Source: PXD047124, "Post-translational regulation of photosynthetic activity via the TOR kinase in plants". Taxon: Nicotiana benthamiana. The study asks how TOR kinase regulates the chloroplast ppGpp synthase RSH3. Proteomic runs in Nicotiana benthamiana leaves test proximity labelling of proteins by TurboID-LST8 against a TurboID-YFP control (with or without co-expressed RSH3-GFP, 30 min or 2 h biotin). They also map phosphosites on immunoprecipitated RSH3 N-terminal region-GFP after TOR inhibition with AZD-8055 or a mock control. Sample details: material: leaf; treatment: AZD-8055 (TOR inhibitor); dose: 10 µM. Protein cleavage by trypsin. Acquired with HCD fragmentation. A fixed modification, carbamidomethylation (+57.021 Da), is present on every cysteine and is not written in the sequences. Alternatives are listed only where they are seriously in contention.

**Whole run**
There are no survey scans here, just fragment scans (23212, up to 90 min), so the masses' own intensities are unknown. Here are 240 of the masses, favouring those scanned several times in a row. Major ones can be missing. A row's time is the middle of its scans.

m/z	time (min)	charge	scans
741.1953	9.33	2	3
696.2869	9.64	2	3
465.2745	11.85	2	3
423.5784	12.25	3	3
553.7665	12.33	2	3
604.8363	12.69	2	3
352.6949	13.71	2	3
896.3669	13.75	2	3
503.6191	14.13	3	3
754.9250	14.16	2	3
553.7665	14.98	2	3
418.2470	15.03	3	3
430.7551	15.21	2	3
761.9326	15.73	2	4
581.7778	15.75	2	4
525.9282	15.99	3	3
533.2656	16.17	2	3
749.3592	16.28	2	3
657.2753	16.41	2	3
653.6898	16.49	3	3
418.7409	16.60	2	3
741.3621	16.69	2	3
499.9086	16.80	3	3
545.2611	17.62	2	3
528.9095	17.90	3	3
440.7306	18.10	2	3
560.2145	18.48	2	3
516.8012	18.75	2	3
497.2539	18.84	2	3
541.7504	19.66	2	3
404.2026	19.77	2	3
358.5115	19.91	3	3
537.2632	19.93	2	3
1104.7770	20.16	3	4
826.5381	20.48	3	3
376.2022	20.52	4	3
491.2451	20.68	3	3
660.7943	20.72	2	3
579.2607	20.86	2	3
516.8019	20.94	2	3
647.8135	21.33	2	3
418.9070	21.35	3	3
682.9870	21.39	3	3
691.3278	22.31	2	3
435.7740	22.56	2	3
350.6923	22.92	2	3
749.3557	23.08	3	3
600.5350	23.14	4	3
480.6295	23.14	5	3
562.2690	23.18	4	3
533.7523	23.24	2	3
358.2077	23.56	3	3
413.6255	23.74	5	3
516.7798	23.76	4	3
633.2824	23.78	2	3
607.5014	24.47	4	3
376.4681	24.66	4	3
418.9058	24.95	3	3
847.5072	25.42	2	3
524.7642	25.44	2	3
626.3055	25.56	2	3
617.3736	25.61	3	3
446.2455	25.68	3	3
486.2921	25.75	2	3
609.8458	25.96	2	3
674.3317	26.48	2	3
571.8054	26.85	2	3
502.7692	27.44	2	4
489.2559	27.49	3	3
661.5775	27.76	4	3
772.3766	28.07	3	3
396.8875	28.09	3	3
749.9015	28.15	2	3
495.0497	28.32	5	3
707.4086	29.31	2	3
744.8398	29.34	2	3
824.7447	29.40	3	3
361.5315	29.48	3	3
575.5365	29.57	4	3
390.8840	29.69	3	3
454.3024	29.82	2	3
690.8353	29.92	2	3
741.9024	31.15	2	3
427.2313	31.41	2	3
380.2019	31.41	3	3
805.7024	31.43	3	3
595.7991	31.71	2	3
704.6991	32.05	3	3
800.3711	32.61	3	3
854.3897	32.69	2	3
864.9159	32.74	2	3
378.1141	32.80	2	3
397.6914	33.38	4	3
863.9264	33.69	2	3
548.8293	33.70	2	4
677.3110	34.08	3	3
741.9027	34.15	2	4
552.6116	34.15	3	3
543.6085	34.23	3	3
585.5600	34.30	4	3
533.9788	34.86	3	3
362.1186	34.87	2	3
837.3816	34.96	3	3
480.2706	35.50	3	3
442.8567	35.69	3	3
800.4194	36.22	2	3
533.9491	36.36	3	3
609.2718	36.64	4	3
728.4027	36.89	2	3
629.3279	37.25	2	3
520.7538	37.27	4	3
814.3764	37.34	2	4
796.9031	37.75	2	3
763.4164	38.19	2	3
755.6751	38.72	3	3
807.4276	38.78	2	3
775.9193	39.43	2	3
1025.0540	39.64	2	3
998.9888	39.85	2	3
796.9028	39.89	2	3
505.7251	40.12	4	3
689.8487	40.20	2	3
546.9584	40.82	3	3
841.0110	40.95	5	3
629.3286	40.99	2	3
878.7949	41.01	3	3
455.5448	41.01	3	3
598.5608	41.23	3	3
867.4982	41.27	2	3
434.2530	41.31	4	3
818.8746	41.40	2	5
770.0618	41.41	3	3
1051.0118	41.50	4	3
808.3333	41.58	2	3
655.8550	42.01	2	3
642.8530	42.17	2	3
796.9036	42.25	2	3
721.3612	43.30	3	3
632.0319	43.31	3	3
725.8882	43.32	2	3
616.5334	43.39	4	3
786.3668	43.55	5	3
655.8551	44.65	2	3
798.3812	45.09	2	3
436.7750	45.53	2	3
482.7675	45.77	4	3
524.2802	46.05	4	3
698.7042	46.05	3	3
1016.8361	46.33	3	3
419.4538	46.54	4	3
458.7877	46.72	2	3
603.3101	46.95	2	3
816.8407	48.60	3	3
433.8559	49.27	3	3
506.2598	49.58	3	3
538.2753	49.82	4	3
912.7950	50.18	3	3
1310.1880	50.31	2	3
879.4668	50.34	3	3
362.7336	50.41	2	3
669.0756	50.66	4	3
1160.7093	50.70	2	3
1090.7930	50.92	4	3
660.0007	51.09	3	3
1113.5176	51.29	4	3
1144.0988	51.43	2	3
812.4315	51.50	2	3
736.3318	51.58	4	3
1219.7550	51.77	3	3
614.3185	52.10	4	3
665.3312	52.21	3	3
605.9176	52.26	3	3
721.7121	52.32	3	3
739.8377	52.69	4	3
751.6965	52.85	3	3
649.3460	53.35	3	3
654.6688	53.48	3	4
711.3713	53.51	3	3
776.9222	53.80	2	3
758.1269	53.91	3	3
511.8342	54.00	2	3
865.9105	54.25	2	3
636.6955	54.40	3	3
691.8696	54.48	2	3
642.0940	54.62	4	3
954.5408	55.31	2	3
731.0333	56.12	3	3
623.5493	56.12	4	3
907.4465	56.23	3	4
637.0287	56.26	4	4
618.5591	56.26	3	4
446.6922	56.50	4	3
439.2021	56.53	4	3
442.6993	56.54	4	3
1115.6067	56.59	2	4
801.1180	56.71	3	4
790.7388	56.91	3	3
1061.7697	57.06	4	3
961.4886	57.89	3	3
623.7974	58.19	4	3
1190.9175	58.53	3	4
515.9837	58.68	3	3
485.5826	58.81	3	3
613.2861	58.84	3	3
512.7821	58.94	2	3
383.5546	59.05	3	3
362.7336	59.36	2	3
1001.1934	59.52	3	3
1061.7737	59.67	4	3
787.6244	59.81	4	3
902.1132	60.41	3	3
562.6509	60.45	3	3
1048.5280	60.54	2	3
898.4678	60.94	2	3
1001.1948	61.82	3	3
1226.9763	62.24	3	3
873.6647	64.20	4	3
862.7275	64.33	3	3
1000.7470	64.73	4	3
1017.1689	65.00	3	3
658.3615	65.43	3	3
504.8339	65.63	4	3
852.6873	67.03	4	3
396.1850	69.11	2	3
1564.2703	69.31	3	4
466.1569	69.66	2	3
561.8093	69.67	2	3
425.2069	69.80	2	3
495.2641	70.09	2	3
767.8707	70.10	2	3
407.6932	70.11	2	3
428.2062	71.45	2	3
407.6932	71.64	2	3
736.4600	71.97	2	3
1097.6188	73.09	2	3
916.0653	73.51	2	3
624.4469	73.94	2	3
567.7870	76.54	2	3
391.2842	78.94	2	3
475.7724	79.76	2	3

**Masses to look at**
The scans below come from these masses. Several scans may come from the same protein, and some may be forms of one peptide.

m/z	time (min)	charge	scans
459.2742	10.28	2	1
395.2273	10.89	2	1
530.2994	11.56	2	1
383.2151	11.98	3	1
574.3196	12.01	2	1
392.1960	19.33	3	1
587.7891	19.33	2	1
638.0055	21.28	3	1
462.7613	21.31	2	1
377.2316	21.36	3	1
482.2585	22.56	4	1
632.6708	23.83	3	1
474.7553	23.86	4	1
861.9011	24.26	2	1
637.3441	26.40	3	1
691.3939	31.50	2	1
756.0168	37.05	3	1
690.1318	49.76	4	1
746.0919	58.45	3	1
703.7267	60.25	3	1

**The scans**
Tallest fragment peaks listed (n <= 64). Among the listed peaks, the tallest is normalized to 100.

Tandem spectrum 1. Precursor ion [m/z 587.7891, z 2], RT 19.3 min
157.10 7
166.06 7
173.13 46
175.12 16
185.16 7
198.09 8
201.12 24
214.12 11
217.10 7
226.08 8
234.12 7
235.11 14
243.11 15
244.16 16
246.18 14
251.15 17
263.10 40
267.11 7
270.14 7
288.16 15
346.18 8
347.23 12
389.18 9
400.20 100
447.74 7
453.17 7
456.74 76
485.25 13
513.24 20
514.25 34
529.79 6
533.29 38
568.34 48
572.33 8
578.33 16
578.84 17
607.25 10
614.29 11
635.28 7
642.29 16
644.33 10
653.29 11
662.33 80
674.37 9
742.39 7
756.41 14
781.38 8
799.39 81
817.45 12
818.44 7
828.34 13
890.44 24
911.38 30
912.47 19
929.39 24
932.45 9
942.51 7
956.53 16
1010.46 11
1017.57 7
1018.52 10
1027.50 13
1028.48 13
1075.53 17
Ion assignments: y2 (246.18) | y3 (347.23) | y5 (533.29) | y6 (662.33) | y7 (799.39) | y7²⁺ (400.20) | y8 (912.47) | y8²⁺ (456.74) | y9 (1027.50) | y9²⁺ (514.25) | b2 (263.10) | b4 (513.24) | b5 (642.29) | b7 (828.34) | b8 (929.39) | y6-H2O (644.33) | y7-H2O (781.38) | y8-H2O²⁺ (447.74) | b8-H2O (911.38) | b9-H2O (1010.46) | a2 (235.11) | a4 (485.25) | a5 (614.29) | internal-TV-CO (173.13) | internal-TV (201.12) | internal-IH (251.15) | internal-HE (267.11) | internal-HEGE (453.17)
Best hit: FDIHEGETVK
P(correct): 99%
Lower-ranked matches: none close
Protein: Kirola-like (LOC104224616, A0A1U7WBI9, Nicotiana sylvestris)

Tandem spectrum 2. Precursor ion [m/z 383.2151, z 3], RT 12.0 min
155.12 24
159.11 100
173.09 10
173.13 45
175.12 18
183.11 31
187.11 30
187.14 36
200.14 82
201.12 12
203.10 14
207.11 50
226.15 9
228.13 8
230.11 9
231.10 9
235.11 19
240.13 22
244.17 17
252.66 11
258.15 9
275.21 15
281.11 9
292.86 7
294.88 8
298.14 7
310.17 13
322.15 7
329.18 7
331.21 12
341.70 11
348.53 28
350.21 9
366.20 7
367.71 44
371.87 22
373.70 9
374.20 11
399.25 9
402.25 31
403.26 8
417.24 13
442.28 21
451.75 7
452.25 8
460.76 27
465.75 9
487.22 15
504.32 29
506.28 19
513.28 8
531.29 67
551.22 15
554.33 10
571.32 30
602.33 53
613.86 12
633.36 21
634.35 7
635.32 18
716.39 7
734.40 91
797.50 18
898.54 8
Ion assignments: y2 (275.21) | y4 (504.32) | y4²⁺ (252.66) | y5 (633.36) | y6 (734.40) | y6²⁺ (367.71) | y7²⁺ (417.24) | y8²⁺ (460.76) | b2 (228.13) | y6-H2O (716.39) | y8-H2O²⁺ (451.75) | b3-NH3 (298.14) | a2 (200.14) | y8-H2O²⁺ M+1 (452.25)
Best hit: NISVTETQKK
P(correct): 99%
Lower-ranked matches: none close
Protein: Uncharacterized protein At2g34160-like (LOC104222383, A0A1U7VVT8, Nicotiana sylvestris)

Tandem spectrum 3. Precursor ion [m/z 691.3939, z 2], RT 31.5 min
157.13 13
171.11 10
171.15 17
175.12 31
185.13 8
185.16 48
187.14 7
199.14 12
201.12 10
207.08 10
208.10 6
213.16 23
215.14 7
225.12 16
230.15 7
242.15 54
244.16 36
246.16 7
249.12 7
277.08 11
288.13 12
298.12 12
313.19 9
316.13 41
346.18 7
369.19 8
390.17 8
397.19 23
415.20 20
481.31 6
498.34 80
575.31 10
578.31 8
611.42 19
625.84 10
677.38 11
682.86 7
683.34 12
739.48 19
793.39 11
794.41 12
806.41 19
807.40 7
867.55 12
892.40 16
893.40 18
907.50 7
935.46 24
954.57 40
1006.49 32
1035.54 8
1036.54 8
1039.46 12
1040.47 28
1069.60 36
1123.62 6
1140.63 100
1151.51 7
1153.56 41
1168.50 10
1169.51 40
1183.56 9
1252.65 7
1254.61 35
Ion assignments: y1 (175.12) | y4 (498.34) | y5 (611.42) | y6 (739.48) | y8 (954.57) | y9 (1069.60) | y10 (1140.63) | b2 (242.15) | b3 (313.19) | y4-NH3 (481.31) | y11-H2O²⁺ (625.84) | b2-NH3 (225.12)
Best hit: LQADSQQIPLLR
P(correct): 99%
Lower-ranked matches: none close
Protein: Protein FLX-like 3 isoform X1 (LOC104211280, A0A1U7V8N2, Nicotiana sylvestris)
Probably mixed in: KTFAEEVNAAFR (2+), giving b2 (230.15) | y5 (578.31) | y7 (806.41) | y8 (935.46) | y9 (1006.49) | y10 (1153.56) | y11 (1254.61)

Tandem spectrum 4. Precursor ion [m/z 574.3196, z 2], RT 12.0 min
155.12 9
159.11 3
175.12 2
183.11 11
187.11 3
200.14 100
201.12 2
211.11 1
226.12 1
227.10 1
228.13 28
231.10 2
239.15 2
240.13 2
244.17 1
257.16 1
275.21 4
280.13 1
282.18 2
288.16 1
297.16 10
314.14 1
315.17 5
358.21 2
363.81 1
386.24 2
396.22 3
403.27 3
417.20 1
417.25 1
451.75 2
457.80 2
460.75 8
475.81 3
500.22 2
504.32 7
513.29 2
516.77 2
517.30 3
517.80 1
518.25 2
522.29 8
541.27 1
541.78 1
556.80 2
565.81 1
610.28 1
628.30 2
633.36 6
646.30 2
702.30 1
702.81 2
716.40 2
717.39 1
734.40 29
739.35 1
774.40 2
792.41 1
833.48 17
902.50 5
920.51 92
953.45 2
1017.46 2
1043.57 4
The same neutral mass as scan 2, in a different charge state and at about the same time. Recurring here: scan 2's b2, y2, y4, y5, y6, y7²⁺ and y8²⁺.
Ion assignments: y2 (275.21) | y3 (403.27) | y4 (504.32) | y5 (633.36) | y6 (734.40) | y7 (833.48) | y7²⁺ (417.25) | y8 (920.51) | y8²⁺ (460.75) | y9²⁺ (517.30) | b2 (228.13) | b3 (315.17) | y3-NH3 (386.24) | y6-H2O (716.40) | y6-NH3 (717.39) | y8-H2O (902.50) | y8-H2O²⁺ (451.75) | b2-NH3 (211.11) | b3-H2O (297.16) | b4-H2O (396.22) | a2 (200.14) | precursor-NH3²⁺ (565.81) | internal-SV-CO (159.11) | internal-IS-H2O (183.11) | internal-SV (187.11) | internal-IS (201.12) | internal-TE (231.10) | internal-QK (257.16) | internal-SVT (288.16) | internal-TQK (358.21) | internal-SVTE (417.20)
Best hit: NISVTETQKK
P(correct): 99%
Lower-ranked matches: none close
Protein: Uncharacterized protein At2g34160-like (LOC104222383, A0A1U7VVT8, Nicotiana sylvestris)

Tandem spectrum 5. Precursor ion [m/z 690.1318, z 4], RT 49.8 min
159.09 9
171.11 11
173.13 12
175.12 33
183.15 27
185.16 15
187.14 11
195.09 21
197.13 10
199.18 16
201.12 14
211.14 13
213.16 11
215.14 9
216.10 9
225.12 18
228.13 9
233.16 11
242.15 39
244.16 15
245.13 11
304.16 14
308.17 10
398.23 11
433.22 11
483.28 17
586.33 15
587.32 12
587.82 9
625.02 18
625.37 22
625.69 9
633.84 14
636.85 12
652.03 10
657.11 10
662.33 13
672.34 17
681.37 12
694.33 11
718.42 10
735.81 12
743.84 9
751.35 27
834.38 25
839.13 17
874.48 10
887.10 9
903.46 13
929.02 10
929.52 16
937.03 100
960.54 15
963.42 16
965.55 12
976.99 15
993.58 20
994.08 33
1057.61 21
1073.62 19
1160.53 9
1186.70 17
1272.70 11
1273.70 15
Ion assignments: y1 (175.12) | y6²⁺ (398.23) | y8 (965.55) | y8²⁺ (483.28) | y16²⁺ (937.03) | y16³⁺ (625.02) | y17²⁺ (993.58) | y18²⁺ (1057.61) | y22³⁺ (839.13) | b2 (242.15) | b2-NH3 (225.12) | internal-GLH (308.17) | y17²⁺ M+1 (994.08)
Best hit: LQADSQQIPLLRAEIDGLHQELLR picked at isotope +1
P(correct): 90%
Lower-ranked matches: none close
Protein: Protein FLX-like 3 isoform X1 (LOC104211280, A0A1U7V8N2, Nicotiana sylvestris)

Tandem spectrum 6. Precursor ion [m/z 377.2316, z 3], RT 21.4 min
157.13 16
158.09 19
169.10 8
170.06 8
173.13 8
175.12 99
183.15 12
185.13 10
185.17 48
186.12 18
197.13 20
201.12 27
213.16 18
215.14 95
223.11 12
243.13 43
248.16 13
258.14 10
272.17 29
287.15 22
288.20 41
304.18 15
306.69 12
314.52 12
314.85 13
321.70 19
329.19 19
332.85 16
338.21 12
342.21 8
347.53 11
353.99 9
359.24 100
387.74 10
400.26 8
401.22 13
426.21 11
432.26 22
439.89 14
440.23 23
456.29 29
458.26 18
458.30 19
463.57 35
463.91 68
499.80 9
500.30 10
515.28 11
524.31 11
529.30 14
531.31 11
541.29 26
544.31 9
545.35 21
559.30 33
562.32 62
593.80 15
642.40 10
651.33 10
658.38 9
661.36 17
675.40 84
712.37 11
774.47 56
Ion assignments: y5 (562.32) | y6 (675.40) | y6²⁺ (338.21) | y7 (774.47) | y7²⁺ (387.74) | b2 (243.13) | y2-H2O (258.14) | y5-H2O (544.31) | y6-NH3 (658.38) | y9-H2O²⁺ (499.80) | y9-NH3²⁺ (500.30) | a2 (215.14) | internal-LGKT (400.26)
Best hit: IEIVLGKTEK
P(correct): 65%
Lower-ranked matches: other, probability 35%
Protein: Uncharacterized protein At2g34160-like (LOC104222383, A0A1U7VVT8, Nicotiana sylvestris), if the peptide is right

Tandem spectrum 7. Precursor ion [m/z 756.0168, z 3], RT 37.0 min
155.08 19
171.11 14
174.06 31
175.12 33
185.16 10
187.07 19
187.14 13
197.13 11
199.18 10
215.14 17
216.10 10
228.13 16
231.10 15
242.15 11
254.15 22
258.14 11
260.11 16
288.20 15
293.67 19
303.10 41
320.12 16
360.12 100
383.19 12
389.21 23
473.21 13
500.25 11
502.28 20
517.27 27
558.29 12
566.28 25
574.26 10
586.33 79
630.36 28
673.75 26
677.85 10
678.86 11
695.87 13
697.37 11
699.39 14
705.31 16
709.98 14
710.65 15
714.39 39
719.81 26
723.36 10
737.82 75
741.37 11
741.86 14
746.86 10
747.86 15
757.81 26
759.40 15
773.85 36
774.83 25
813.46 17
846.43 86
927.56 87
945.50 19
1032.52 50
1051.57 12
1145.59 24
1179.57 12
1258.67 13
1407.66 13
Ion assignments: y3 (389.21) | y4 (517.27) | y5 (630.36) | y6 (759.40) | y7 (846.43) | y8 (945.50) | y9 (1032.52) | y10 (1179.57) | y12 (1407.66) | b1 (174.06) | b2 (303.10) | b3 (360.12) | b4 (473.21) | b5 (574.26) | y2-NH3 (258.14) | y4-NH3 (500.25)
Best hit: [Acetyl]-MEGITEGVNNM[Oxidation]SVSEIQNQK
P(correct): 99%
Lower-ranked matches: none close
Protein: a variant or close relative of Uncharacterized protein At2g34160-like (LOC104222383, A0A1U7VVT8, Nicotiana sylvestris)

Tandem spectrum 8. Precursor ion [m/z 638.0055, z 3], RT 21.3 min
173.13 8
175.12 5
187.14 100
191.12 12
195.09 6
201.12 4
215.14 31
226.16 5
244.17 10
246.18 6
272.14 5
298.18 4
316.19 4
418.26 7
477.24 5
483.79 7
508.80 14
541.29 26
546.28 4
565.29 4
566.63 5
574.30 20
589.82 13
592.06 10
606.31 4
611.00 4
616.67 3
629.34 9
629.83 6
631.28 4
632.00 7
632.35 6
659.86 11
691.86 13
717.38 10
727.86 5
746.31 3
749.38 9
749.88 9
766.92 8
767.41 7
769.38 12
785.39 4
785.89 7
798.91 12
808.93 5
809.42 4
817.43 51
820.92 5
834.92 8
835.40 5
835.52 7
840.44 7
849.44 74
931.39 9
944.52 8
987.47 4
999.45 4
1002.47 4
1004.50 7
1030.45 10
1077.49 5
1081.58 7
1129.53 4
Ion assignments: y2 (244.17) | y8 (835.52) | y8²⁺ (418.26) | y12²⁺ (691.86) | y13²⁺ (749.38) | y14²⁺ (798.91) | y15²⁺ (849.44) | y15³⁺ (566.63) | b2 (215.14) | b3 (316.19) | b9 (1077.49) | b15²⁺ (834.92) | y2-H2O (226.16) | y12-CH4SO²⁺ (659.86) | y13-CH4SO²⁺ (717.38) | y14-CH4SO²⁺ (766.92) | y15-CH4SO²⁺ (817.43) | y15-H2O²⁺ (840.44) | b3-H2O (298.18) | b14-H2O²⁺ (769.38) | a2 (187.14) | precursor-CH4SO³⁺ (616.67) | precursor-H2O³⁺ (632.00) | internal-TV-CO (173.13) | internal-TV (201.12) | y13²⁺ M+1 (749.88)
Best hit: TLTVDM[Oxidation]RDEPGARPIPK
P(correct): 90%
Lower-ranked matches: none close
Protein: a variant or close relative of Uncharacterized protein At2g34160-like (LOC104222383, A0A1U7VVT8, Nicotiana sylvestris)
Probably mixed in: RDPFDDGQVVK (2+), giving y2 (246.18) | b2 (272.14) | b5 (631.28) | b6 (746.31) | b8 (931.39) | y9 (1004.50) | b9 (1030.45) | b10 (1129.53)

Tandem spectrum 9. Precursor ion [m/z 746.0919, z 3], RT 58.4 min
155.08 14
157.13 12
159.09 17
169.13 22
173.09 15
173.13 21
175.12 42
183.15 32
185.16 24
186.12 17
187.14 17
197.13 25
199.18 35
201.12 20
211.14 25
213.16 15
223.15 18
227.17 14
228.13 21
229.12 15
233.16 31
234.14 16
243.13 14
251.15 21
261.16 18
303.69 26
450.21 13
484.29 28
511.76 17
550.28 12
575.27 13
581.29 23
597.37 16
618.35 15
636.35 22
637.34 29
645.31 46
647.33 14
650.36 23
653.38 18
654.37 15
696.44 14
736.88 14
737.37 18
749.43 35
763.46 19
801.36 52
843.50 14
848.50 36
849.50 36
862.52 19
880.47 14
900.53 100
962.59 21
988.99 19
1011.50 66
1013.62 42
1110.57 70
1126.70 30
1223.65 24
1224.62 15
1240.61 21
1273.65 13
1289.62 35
Ion assignments: y4 (484.29) | y5 (597.37) | y6 (696.44) | y7 (843.50) | y8 (900.53) | y9 (1013.62) | y10 (1126.70) | b5 (575.27) | b7 (801.36) | b9 (1011.50) | b10 (1110.57) | b11 (1223.65)
Best hit: KTEDTPEPLVLLGFVLHVTK
P(correct): 99%
Lower-ranked matches: none close
Protein: Kirola-like (LOC104224616, A0A1U7WBI9, Nicotiana sylvestris)

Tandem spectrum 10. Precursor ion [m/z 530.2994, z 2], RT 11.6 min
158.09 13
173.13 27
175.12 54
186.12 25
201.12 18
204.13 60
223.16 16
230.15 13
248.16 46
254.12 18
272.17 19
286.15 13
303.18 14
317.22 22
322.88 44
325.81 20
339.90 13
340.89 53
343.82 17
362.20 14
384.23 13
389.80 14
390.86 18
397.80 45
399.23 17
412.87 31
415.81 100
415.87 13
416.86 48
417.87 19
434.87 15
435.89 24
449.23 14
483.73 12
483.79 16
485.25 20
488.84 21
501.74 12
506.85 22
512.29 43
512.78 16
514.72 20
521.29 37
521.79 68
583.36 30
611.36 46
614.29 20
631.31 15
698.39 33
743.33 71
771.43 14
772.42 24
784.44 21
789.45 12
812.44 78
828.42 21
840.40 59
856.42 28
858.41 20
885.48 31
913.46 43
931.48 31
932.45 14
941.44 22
Ion assignments: y2 (248.16) | y3 (362.20) | y4 (449.23) | y7 (789.45) | b3 (384.23) | b4 (512.29) | b5 (611.36) | b6 (698.39) | b7 (812.44) | y2-H2O (230.15) | y7-H2O (771.43) | y7-NH3 (772.42) | b2-NH3 (254.12) | a5 (583.36) | a7 (784.44) | precursor-H2O²⁺ (521.29) | precursor-NH3²⁺ (521.79)
Best hit: NRIQVSNTK
P(correct): 99%
Lower-ranked matches: none close
Protein: Uncharacterized protein At2g34160-like (LOC104222383, A0A1U7VVT8, Nicotiana sylvestris)

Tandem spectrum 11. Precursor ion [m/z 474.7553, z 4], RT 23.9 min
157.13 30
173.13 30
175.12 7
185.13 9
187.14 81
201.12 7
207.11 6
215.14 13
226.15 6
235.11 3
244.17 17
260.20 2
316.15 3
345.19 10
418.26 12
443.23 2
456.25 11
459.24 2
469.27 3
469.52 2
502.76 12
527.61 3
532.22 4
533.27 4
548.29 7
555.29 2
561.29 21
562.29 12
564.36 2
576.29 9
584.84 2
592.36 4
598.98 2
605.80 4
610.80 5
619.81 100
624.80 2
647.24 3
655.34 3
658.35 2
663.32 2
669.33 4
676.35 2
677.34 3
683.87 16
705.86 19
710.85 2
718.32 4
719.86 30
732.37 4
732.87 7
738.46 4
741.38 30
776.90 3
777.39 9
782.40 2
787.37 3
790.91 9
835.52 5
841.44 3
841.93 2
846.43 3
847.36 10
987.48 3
Against scan 8, the neutral mass is about 16.00 Da lighter. The peaks in common include that scan's b2, y2, y8 and y8²⁺. Shifted by that mass, divided by the ion's charge: scan 8's y12²⁺ to 683.87, y13²⁺ to 741.38, y14²⁺ to 790.91, y15²⁺ to 841.44, y15³⁺ to 561.29.
Ion assignments: y2 (244.17) | y7 (738.46) | y8 (835.52) | y8²⁺ (418.26) | y12²⁺ (683.87) | y12³⁺ (456.25) | y13²⁺ (741.38) | y14²⁺ (790.91) | y14³⁺ (527.61) | y15²⁺ (841.44) | y15³⁺ (561.29) | y16³⁺ (598.98) | b2 (215.14) | y2-H2O (226.15) | y13-H2O²⁺ (732.37) | y13-NH3²⁺ (732.87) | y14-NH3²⁺ (782.40) | a2 (187.14) | internal-TVD (316.15) | internal-MRDE (532.22) | internal-PGARPI (592.36)
Best hit: TLTVDMRDEPGARPIPK
P(correct): 99%
Lower-ranked matches: none close
Protein: a variant or close relative of Uncharacterized protein At2g34160-like (LOC104222383, A0A1U7VVT8, Nicotiana sylvestris)

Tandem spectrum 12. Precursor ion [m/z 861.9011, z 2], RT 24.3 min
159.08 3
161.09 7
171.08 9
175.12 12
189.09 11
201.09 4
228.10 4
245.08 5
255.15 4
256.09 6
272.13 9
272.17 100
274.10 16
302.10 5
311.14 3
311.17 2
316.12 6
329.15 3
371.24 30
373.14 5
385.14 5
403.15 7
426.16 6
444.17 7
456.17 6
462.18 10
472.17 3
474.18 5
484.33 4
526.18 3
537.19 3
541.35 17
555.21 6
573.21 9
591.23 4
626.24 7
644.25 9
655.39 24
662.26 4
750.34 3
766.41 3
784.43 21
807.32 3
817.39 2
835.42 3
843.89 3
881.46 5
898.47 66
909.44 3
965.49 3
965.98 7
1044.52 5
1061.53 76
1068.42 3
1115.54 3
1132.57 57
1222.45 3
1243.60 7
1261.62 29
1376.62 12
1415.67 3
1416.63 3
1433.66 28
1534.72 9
Ion assignments: y1 (175.12) | y2 (272.17) | y3 (371.24) | y4 (484.33) | y5 (541.35) | y6 (655.39) | y7 (784.43) | y8 (898.47) | y9 (1061.53) | y10 (1132.57) | y11 (1261.62) | y13 (1433.66) | y14 (1534.72) | b2 (189.09) | b5 (462.18) | b6 (591.23) | b7 (662.26) | b10 (1068.42) | y2-NH3 (255.15) | y7-H2O (766.41) | y8-NH3 (881.46) | y9-NH3 (1044.52) | y10-NH3 (1115.54) | y11-H2O (1243.60) | y13-H2O (1415.67) | y13-NH3 (1416.63) | b2-H2O (171.08) | b3-H2O (272.13) | b4-H2O (329.15) | b5-H2O (444.17) | b6-H2O (573.21) | b7-H2O (644.25) | b8-H2O (807.32) | b12-NH3 (1222.45) | a2 (161.09) | internal-TG (159.08) | internal-EA (201.09) | internal-DE (245.08) | internal-TGD-H2O (256.09) | internal-TGD (274.10) | internal-GDE (302.10) | internal-DEA (316.12) | internal-GDEA (373.14) | internal-TGDE (403.15)
Best hit: TSTGDEAYNENGLVPR
P(correct): 99%
Lower-ranked matches: none close
Protein: Delta-aminolevulinic acid dehydratase (LOC104235927, A0A1U7X7J1, Nicotiana sylvestris)

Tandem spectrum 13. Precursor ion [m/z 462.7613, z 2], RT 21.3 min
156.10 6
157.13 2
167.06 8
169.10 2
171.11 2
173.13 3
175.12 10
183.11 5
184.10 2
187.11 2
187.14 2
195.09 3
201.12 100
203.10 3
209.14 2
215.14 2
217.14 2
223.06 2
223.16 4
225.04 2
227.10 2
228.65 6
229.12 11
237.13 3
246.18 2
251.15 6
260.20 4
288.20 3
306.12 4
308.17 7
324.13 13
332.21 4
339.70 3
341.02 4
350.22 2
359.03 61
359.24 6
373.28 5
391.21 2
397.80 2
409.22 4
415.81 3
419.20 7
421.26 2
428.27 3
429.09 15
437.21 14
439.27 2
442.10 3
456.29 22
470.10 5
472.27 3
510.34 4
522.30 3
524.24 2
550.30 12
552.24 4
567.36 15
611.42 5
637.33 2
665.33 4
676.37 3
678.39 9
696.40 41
Ion assignments: y2 (260.20) | y3 (373.28) | y4 (510.34) | y5 (567.36) | y6 (696.40) | b2 (229.12) | b5 (552.24) | b6 (665.33) | y6-H2O (678.39) | y6-H2O²⁺ (339.70) | a2 (201.12) | a5 (524.24) | a6 (637.33) | internal-EGH-H2O (306.12) | internal-GHL (308.17) | internal-EGH (324.13) | internal-IEGH (437.21)
Best hit: DIEGHLLK
P(correct): 95%
Lower-ranked matches: none close
Protein: Kirola-like (LOC104224616, A0A1U7WBI9, Nicotiana sylvestris)

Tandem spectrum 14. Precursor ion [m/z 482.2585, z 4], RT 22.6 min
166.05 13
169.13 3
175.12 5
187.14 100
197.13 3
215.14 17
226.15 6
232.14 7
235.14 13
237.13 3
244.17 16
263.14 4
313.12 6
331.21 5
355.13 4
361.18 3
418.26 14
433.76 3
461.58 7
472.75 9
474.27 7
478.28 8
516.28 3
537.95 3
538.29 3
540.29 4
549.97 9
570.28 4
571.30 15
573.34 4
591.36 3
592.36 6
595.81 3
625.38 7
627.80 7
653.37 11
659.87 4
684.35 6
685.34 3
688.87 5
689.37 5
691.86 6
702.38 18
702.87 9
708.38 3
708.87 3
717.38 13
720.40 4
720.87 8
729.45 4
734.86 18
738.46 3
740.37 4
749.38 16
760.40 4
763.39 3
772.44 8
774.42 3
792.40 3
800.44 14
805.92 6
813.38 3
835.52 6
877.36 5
Ion assignments: y2 (244.17) | y7 (738.46) | y8 (835.52) | y8²⁺ (418.26) | y12²⁺ (691.86) | y12³⁺ (461.58) | y13²⁺ (749.38) | y14²⁺ (805.92) | y15³⁺ (571.30) | b2 (215.14) | y2-H2O (226.15) | y9-NH3²⁺ (474.27) | y12-CH4SO²⁺ (659.87) | y13-CH4SO²⁺ (717.38) | y13-H2O²⁺ (740.37) | b2-H2O (197.13) | a2 (187.14) | internal-PGARPI (592.36)
Best hit: TLTIDM[Oxidation]RDEPGARPIPK
P(correct): 99%
Lower-ranked matches: none close
Protein: Uncharacterized protein At2g34160-like (LOC104222383, A0A1U7VVT8, Nicotiana sylvestris)

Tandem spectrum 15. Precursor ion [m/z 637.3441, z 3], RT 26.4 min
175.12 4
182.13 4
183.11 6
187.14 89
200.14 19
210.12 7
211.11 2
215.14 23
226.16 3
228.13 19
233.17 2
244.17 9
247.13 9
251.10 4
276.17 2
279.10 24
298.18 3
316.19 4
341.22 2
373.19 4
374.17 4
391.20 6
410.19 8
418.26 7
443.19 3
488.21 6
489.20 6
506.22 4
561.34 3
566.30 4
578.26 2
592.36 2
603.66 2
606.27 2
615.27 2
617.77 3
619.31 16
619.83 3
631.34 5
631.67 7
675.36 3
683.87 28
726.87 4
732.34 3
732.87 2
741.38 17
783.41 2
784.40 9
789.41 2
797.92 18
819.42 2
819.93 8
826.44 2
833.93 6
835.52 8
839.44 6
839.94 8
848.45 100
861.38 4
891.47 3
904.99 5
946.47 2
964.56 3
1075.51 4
Against scan 14, this peptide measures about 15.99 Da lighter. The peaks in common include that scan's b2, y2, y8 and y8²⁺. Shifted by that mass, divided by the ion's charge: that scan's y12²⁺ to 683.87, y13²⁺ to 741.38, y14²⁺ to 797.92.
Ion assignments: y2 (244.17) | y8 (835.52) | y8²⁺ (418.26) | y9 (964.56) | y12²⁺ (683.87) | y13²⁺ (741.38) | y14²⁺ (797.92) | y15²⁺ (848.45) | y16²⁺ (904.99) | y16³⁺ (603.66) | b2 (215.14) | b3 (316.19) | b8 (946.47) | b9 (1075.51) | b15²⁺ (833.93) | y2-H2O (226.16) | y13-NH3²⁺ (732.87) | y14-NH3²⁺ (789.41) | y15-H2O²⁺ (839.44) | y15-NH3²⁺ (839.94) | b3-H2O (298.18) | a2 (187.14) | precursor-H2O³⁺ (631.34) | precursor-NH3³⁺ (631.67) | internal-PGARPI (592.36)
Best hit: TLTIDMRDEPGARPIPK
P(correct): 99%
Lower-ranked matches: none close
Protein: Uncharacterized protein At2g34160-like (LOC104222383, A0A1U7VVT8, Nicotiana sylvestris)

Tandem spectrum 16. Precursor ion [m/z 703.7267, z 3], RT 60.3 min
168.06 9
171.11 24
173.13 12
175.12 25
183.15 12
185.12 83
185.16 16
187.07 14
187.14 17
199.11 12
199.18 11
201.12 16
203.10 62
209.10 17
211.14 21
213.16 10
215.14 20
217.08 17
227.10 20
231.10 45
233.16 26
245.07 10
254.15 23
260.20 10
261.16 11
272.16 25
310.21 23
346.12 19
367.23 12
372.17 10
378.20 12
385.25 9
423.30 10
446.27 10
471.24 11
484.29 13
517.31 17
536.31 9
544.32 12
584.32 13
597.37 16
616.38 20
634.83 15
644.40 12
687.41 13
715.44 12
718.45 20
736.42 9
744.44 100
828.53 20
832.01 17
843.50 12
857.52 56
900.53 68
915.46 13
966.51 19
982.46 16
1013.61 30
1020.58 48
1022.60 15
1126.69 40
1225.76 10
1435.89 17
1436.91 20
Ion assignments: y4 (484.29) | y5 (597.37) | y7 (843.50) | y8 (900.53) | y9 (1013.61) | y10 (1126.69) | y11 (1225.76) | y13 (1435.89) | y13²⁺ (718.45) | b2 (231.10) | b3 (346.12) | b9 (982.46) | a2 (203.10) | internal-PLV (310.21) | internal-PLVL (423.30) | internal-PEPLV (536.31)
Best hit: TEDTPEPLVLLGFVLHVTK picked at isotope +1
P(correct): 98%
Lower-ranked matches: none close
Protein: Kirola-like (LOC104224616, A0A1U7WBI9, Nicotiana sylvestris)

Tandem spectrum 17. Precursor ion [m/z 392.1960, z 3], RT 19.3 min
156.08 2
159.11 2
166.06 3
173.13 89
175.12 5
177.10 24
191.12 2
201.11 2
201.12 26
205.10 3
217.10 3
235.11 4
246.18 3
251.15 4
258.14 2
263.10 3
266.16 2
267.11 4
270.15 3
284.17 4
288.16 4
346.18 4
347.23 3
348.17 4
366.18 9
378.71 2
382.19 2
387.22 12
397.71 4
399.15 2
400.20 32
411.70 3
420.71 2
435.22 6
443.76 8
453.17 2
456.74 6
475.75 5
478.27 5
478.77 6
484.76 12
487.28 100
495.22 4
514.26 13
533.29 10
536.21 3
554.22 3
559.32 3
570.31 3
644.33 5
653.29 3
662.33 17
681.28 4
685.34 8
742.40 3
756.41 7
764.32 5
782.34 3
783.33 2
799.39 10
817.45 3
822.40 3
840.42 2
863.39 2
The same neutral mass as scan 1, at another charge and at about the same time. Recurring here: that scan's y2, y3, y5, y6, y7, y7²⁺, y8²⁺ and y9²⁺.
Ion assignments: y2 (246.18) | y3 (347.23) | y5 (533.29) | y6 (662.33) | y7 (799.39) | y7²⁺ (400.20) | y8²⁺ (456.74) | y9²⁺ (514.26) | b2 (263.10) | y5-H2O²⁺ (258.14) | y6-H2O (644.33) | a2 (235.11)
Best hit: FDIHEGETVK
P(correct): 99%
Lower-ranked matches: none close
Protein: Kirola-like (LOC104224616, A0A1U7WBI9, Nicotiana sylvestris)

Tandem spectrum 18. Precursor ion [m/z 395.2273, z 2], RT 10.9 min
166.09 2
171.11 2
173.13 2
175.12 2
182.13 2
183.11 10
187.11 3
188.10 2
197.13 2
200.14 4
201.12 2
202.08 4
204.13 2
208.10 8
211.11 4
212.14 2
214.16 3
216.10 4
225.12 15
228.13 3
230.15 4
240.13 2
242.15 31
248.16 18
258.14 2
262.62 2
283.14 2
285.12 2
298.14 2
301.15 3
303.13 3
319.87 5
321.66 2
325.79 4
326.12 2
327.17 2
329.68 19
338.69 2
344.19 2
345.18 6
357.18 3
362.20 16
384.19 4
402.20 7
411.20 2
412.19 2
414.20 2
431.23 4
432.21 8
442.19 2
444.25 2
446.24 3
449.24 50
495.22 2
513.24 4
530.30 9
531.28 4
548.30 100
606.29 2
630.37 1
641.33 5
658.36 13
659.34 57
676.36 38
Compared with scan 10, the neutral mass is about 270.14 Da lighter. Shared peaks include that scan's y2, y3 and y4. Moved by the same mass: that scan's b4 to 242.15 (b2 here).
Ion assignments: y2 (248.16) | y3 (362.20) | y4 (449.24) | y4²⁺ (225.12) | y5 (548.30) | y6 (676.36) | y6²⁺ (338.69) | b2 (242.15) | y2-H2O (230.15) | y3-H2O (344.19) | y3-NH3 (345.18) | y4-H2O (431.23) | y4-NH3 (432.21) | y6-H2O (658.36) | y6-NH3 (659.34) | y6-H2O²⁺ (329.68) | a2 (214.16) | internal-VS (187.11) | internal-NT-CO (188.10) | internal-QV-CO (200.14) | internal-SN (202.08) | internal-NT (216.10) | internal-QV (228.13) | internal-VSN-H2O (283.14) | internal-SNT-H2O (285.12) | internal-VSN (301.15) | internal-SNT (303.13) | internal-VSNT (402.20)
Best hit: IQVSNTK
P(correct): 98%
Lower-ranked matches: none close
Protein: Uncharacterized protein At2g34160-like (LOC104222383, A0A1U7VVT8, Nicotiana sylvestris)

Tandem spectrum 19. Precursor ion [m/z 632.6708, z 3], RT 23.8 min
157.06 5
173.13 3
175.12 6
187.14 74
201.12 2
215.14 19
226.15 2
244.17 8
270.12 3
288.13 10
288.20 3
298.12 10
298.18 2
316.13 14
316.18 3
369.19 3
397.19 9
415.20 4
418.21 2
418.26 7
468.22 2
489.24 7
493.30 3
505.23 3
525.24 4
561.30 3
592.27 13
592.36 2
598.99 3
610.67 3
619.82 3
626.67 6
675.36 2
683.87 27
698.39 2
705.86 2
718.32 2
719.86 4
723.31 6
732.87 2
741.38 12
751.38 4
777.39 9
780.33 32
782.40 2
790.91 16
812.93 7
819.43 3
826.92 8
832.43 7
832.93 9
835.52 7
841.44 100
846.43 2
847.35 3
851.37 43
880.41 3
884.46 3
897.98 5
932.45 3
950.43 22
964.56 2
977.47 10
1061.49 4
Same neutral mass as scan 11, at another charge and at about the same time. Recurring here: scan 11's y8, y8²⁺, y12²⁺, y13²⁺, y14²⁺, y15²⁺, y15³⁺ and y16³⁺.
Ion assignments: y2 (244.17) | y8 (835.52) | y8²⁺ (418.26) | y9 (964.56) | y12²⁺ (683.87) | y13²⁺ (741.38) | y14²⁺ (790.91) | y15²⁺ (841.44) | y15³⁺ (561.30) | y16²⁺ (897.98) | y16³⁺ (598.99) | b2 (215.14) | b3 (316.18) | b8 (932.45) | b9 (1061.49) | b15²⁺ (826.92) | y2-H2O (226.15) | y12-NH3²⁺ (675.36) | y13-NH3²⁺ (732.87) | y14-NH3²⁺ (782.40) | y15-H2O²⁺ (832.43) | y15-NH3²⁺ (832.93) | b3-H2O (298.18) | a2 (187.14) | precursor-H2O³⁺ (626.67) | internal-TV-CO (173.13) | internal-TV (201.12) | internal-PGARPI (592.36)
Best hit: TLTVDMRDEPGARPIPK
P(correct): 99%
Lower-ranked matches: none close
Protein: a variant or close relative of Uncharacterized protein At2g34160-like (LOC104222383, A0A1U7VVT8, Nicotiana sylvestris)

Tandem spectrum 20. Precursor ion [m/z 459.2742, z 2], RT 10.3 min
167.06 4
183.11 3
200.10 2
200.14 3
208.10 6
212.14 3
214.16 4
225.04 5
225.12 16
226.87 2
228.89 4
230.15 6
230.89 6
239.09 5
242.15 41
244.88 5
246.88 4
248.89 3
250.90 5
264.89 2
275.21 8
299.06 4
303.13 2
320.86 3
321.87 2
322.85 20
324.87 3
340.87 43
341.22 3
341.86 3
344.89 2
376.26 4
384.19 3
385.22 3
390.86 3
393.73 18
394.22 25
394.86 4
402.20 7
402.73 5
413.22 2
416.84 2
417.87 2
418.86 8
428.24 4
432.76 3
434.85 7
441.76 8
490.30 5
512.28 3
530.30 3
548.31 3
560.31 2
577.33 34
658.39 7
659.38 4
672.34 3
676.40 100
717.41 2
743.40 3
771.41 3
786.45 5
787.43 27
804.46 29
Against scan 18, this peptide measures about 128.09 Da heavier. The peaks in common include scan 18's b2. Shifted by that mass: scan 18's y2 to 376.26 (y3 here), y3 to 490.30 (y4 here), y4 to 577.33 (y5 here), y5 to 676.40 (y6 here), y6 to 804.46 (y7 here).
Ion assignments: y2 (275.21) | y3 (376.26) | y4 (490.30) | y5 (577.33) | y6 (676.40) | y7 (804.46) | y7²⁺ (402.73) | b2 (242.15) | b3 (341.22) | y6-H2O (658.39) | y6-NH3 (659.38) | y7-H2O (786.45) | y7-NH3 (787.43) | y7-H2O²⁺ (393.73) | y7-NH3²⁺ (394.22) | b2-NH3 (225.12) | a2 (214.16) | internal-TK-H2O (212.14) | internal-TK (230.15) | internal-SNT (303.13) | internal-VSNT (402.20)
Best hit: IQVSNTKK
P(correct): 99%
Lower-ranked matches: none close
Protein: Uncharacterized protein At2g34160-like (LOC104222383, A0A1U7VVT8, Nicotiana sylvestris)

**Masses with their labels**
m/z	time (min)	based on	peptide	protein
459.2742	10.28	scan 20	IQVSNTKK	Uncharacterized protein At2g34160-like (A0A1U7VVT8)
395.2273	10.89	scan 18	IQVSNTK	Uncharacterized protein At2g34160-like (A0A1U7VVT8)
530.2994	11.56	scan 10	NRIQVSNTK	Uncharacterized protein At2g34160-like (A0A1U7VVT8)
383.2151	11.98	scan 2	NISVTETQKK	Uncharacterized protein At2g34160-like (A0A1U7VVT8)
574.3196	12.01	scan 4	NISVTETQKK	Uncharacterized protein At2g34160-like (A0A1U7VVT8)
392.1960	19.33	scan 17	FDIHEGETVK	Kirola-like (A0A1U7WBI9)
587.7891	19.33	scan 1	FDIHEGETVK	Kirola-like (A0A1U7WBI9)
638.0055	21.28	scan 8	TLTVDM[Oxidation]RDEPGARPIPK	a variant or close relative of Uncharacterized protein At2g34160-like (A0A1U7VVT8)
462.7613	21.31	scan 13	DIEGHLLK	Kirola-like (A0A1U7WBI9)
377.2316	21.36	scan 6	IEIVLGKTEK (uncertain)	Uncharacterized protein At2g34160-like (A0A1U7VVT8), if the peptide is right
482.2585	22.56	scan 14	TLTIDM[Oxidation]RDEPGARPIPK	Uncharacterized protein At2g34160-like (A0A1U7VVT8)
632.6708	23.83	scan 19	TLTVDMRDEPGARPIPK	a variant or close relative of Uncharacterized protein At2g34160-like (A0A1U7VVT8)
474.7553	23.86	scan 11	TLTVDMRDEPGARPIPK	a variant or close relative of Uncharacterized protein At2g34160-like (A0A1U7VVT8)
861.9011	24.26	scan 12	TSTGDEAYNENGLVPR	Delta-aminolevulinic acid dehydratase (A0A1U7X7J1)
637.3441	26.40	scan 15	TLTIDMRDEPGARPIPK	Uncharacterized protein At2g34160-like (A0A1U7VVT8)
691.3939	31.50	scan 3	LQADSQQIPLLR	Protein FLX-like 3 isoform X1 (A0A1U7V8N2)
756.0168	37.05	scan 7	[Acetyl]-MEGITEGVNNM[Oxidation]SVSEIQNQK	a variant or close relative of Uncharacterized protein At2g34160-like (A0A1U7VVT8)
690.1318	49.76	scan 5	LQADSQQIPLLRAEIDGLHQELLR picked at isotope +1	Protein FLX-like 3 isoform X1 (A0A1U7V8N2)
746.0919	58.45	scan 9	KTEDTPEPLVLLGFVLHVTK	Kirola-like (A0A1U7WBI9)
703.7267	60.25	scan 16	TEDTPEPLVLLGFVLHVTK picked at isotope +1	Kirola-like (A0A1U7WBI9)

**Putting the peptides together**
- Scans 1, 9, 13, 16 and 17: 4 peptides of Kirola-like (LOC104224616, A0A1U7WBI9, Nicotiana sylvestris). These scans cover residues 42-51 and 119-146 of its 146 residues.
- Scans 2, 4, 7, 8, 10, 11, 14, 15, 18, 19 and 20: 7 peptides of Uncharacterized protein At2g34160-like (LOC104222383, A0A1U7VVT8, Nicotiana sylvestris) or of its close relatives. Scan 6 may belong here too.
- Scans 3 and 5: 2 peptides of Protein FLX-like 3 isoform X1 (LOC104211280, A0A1U7V8N2, Nicotiana sylvestris). These scans cover residues 151-174 of its 278 residues.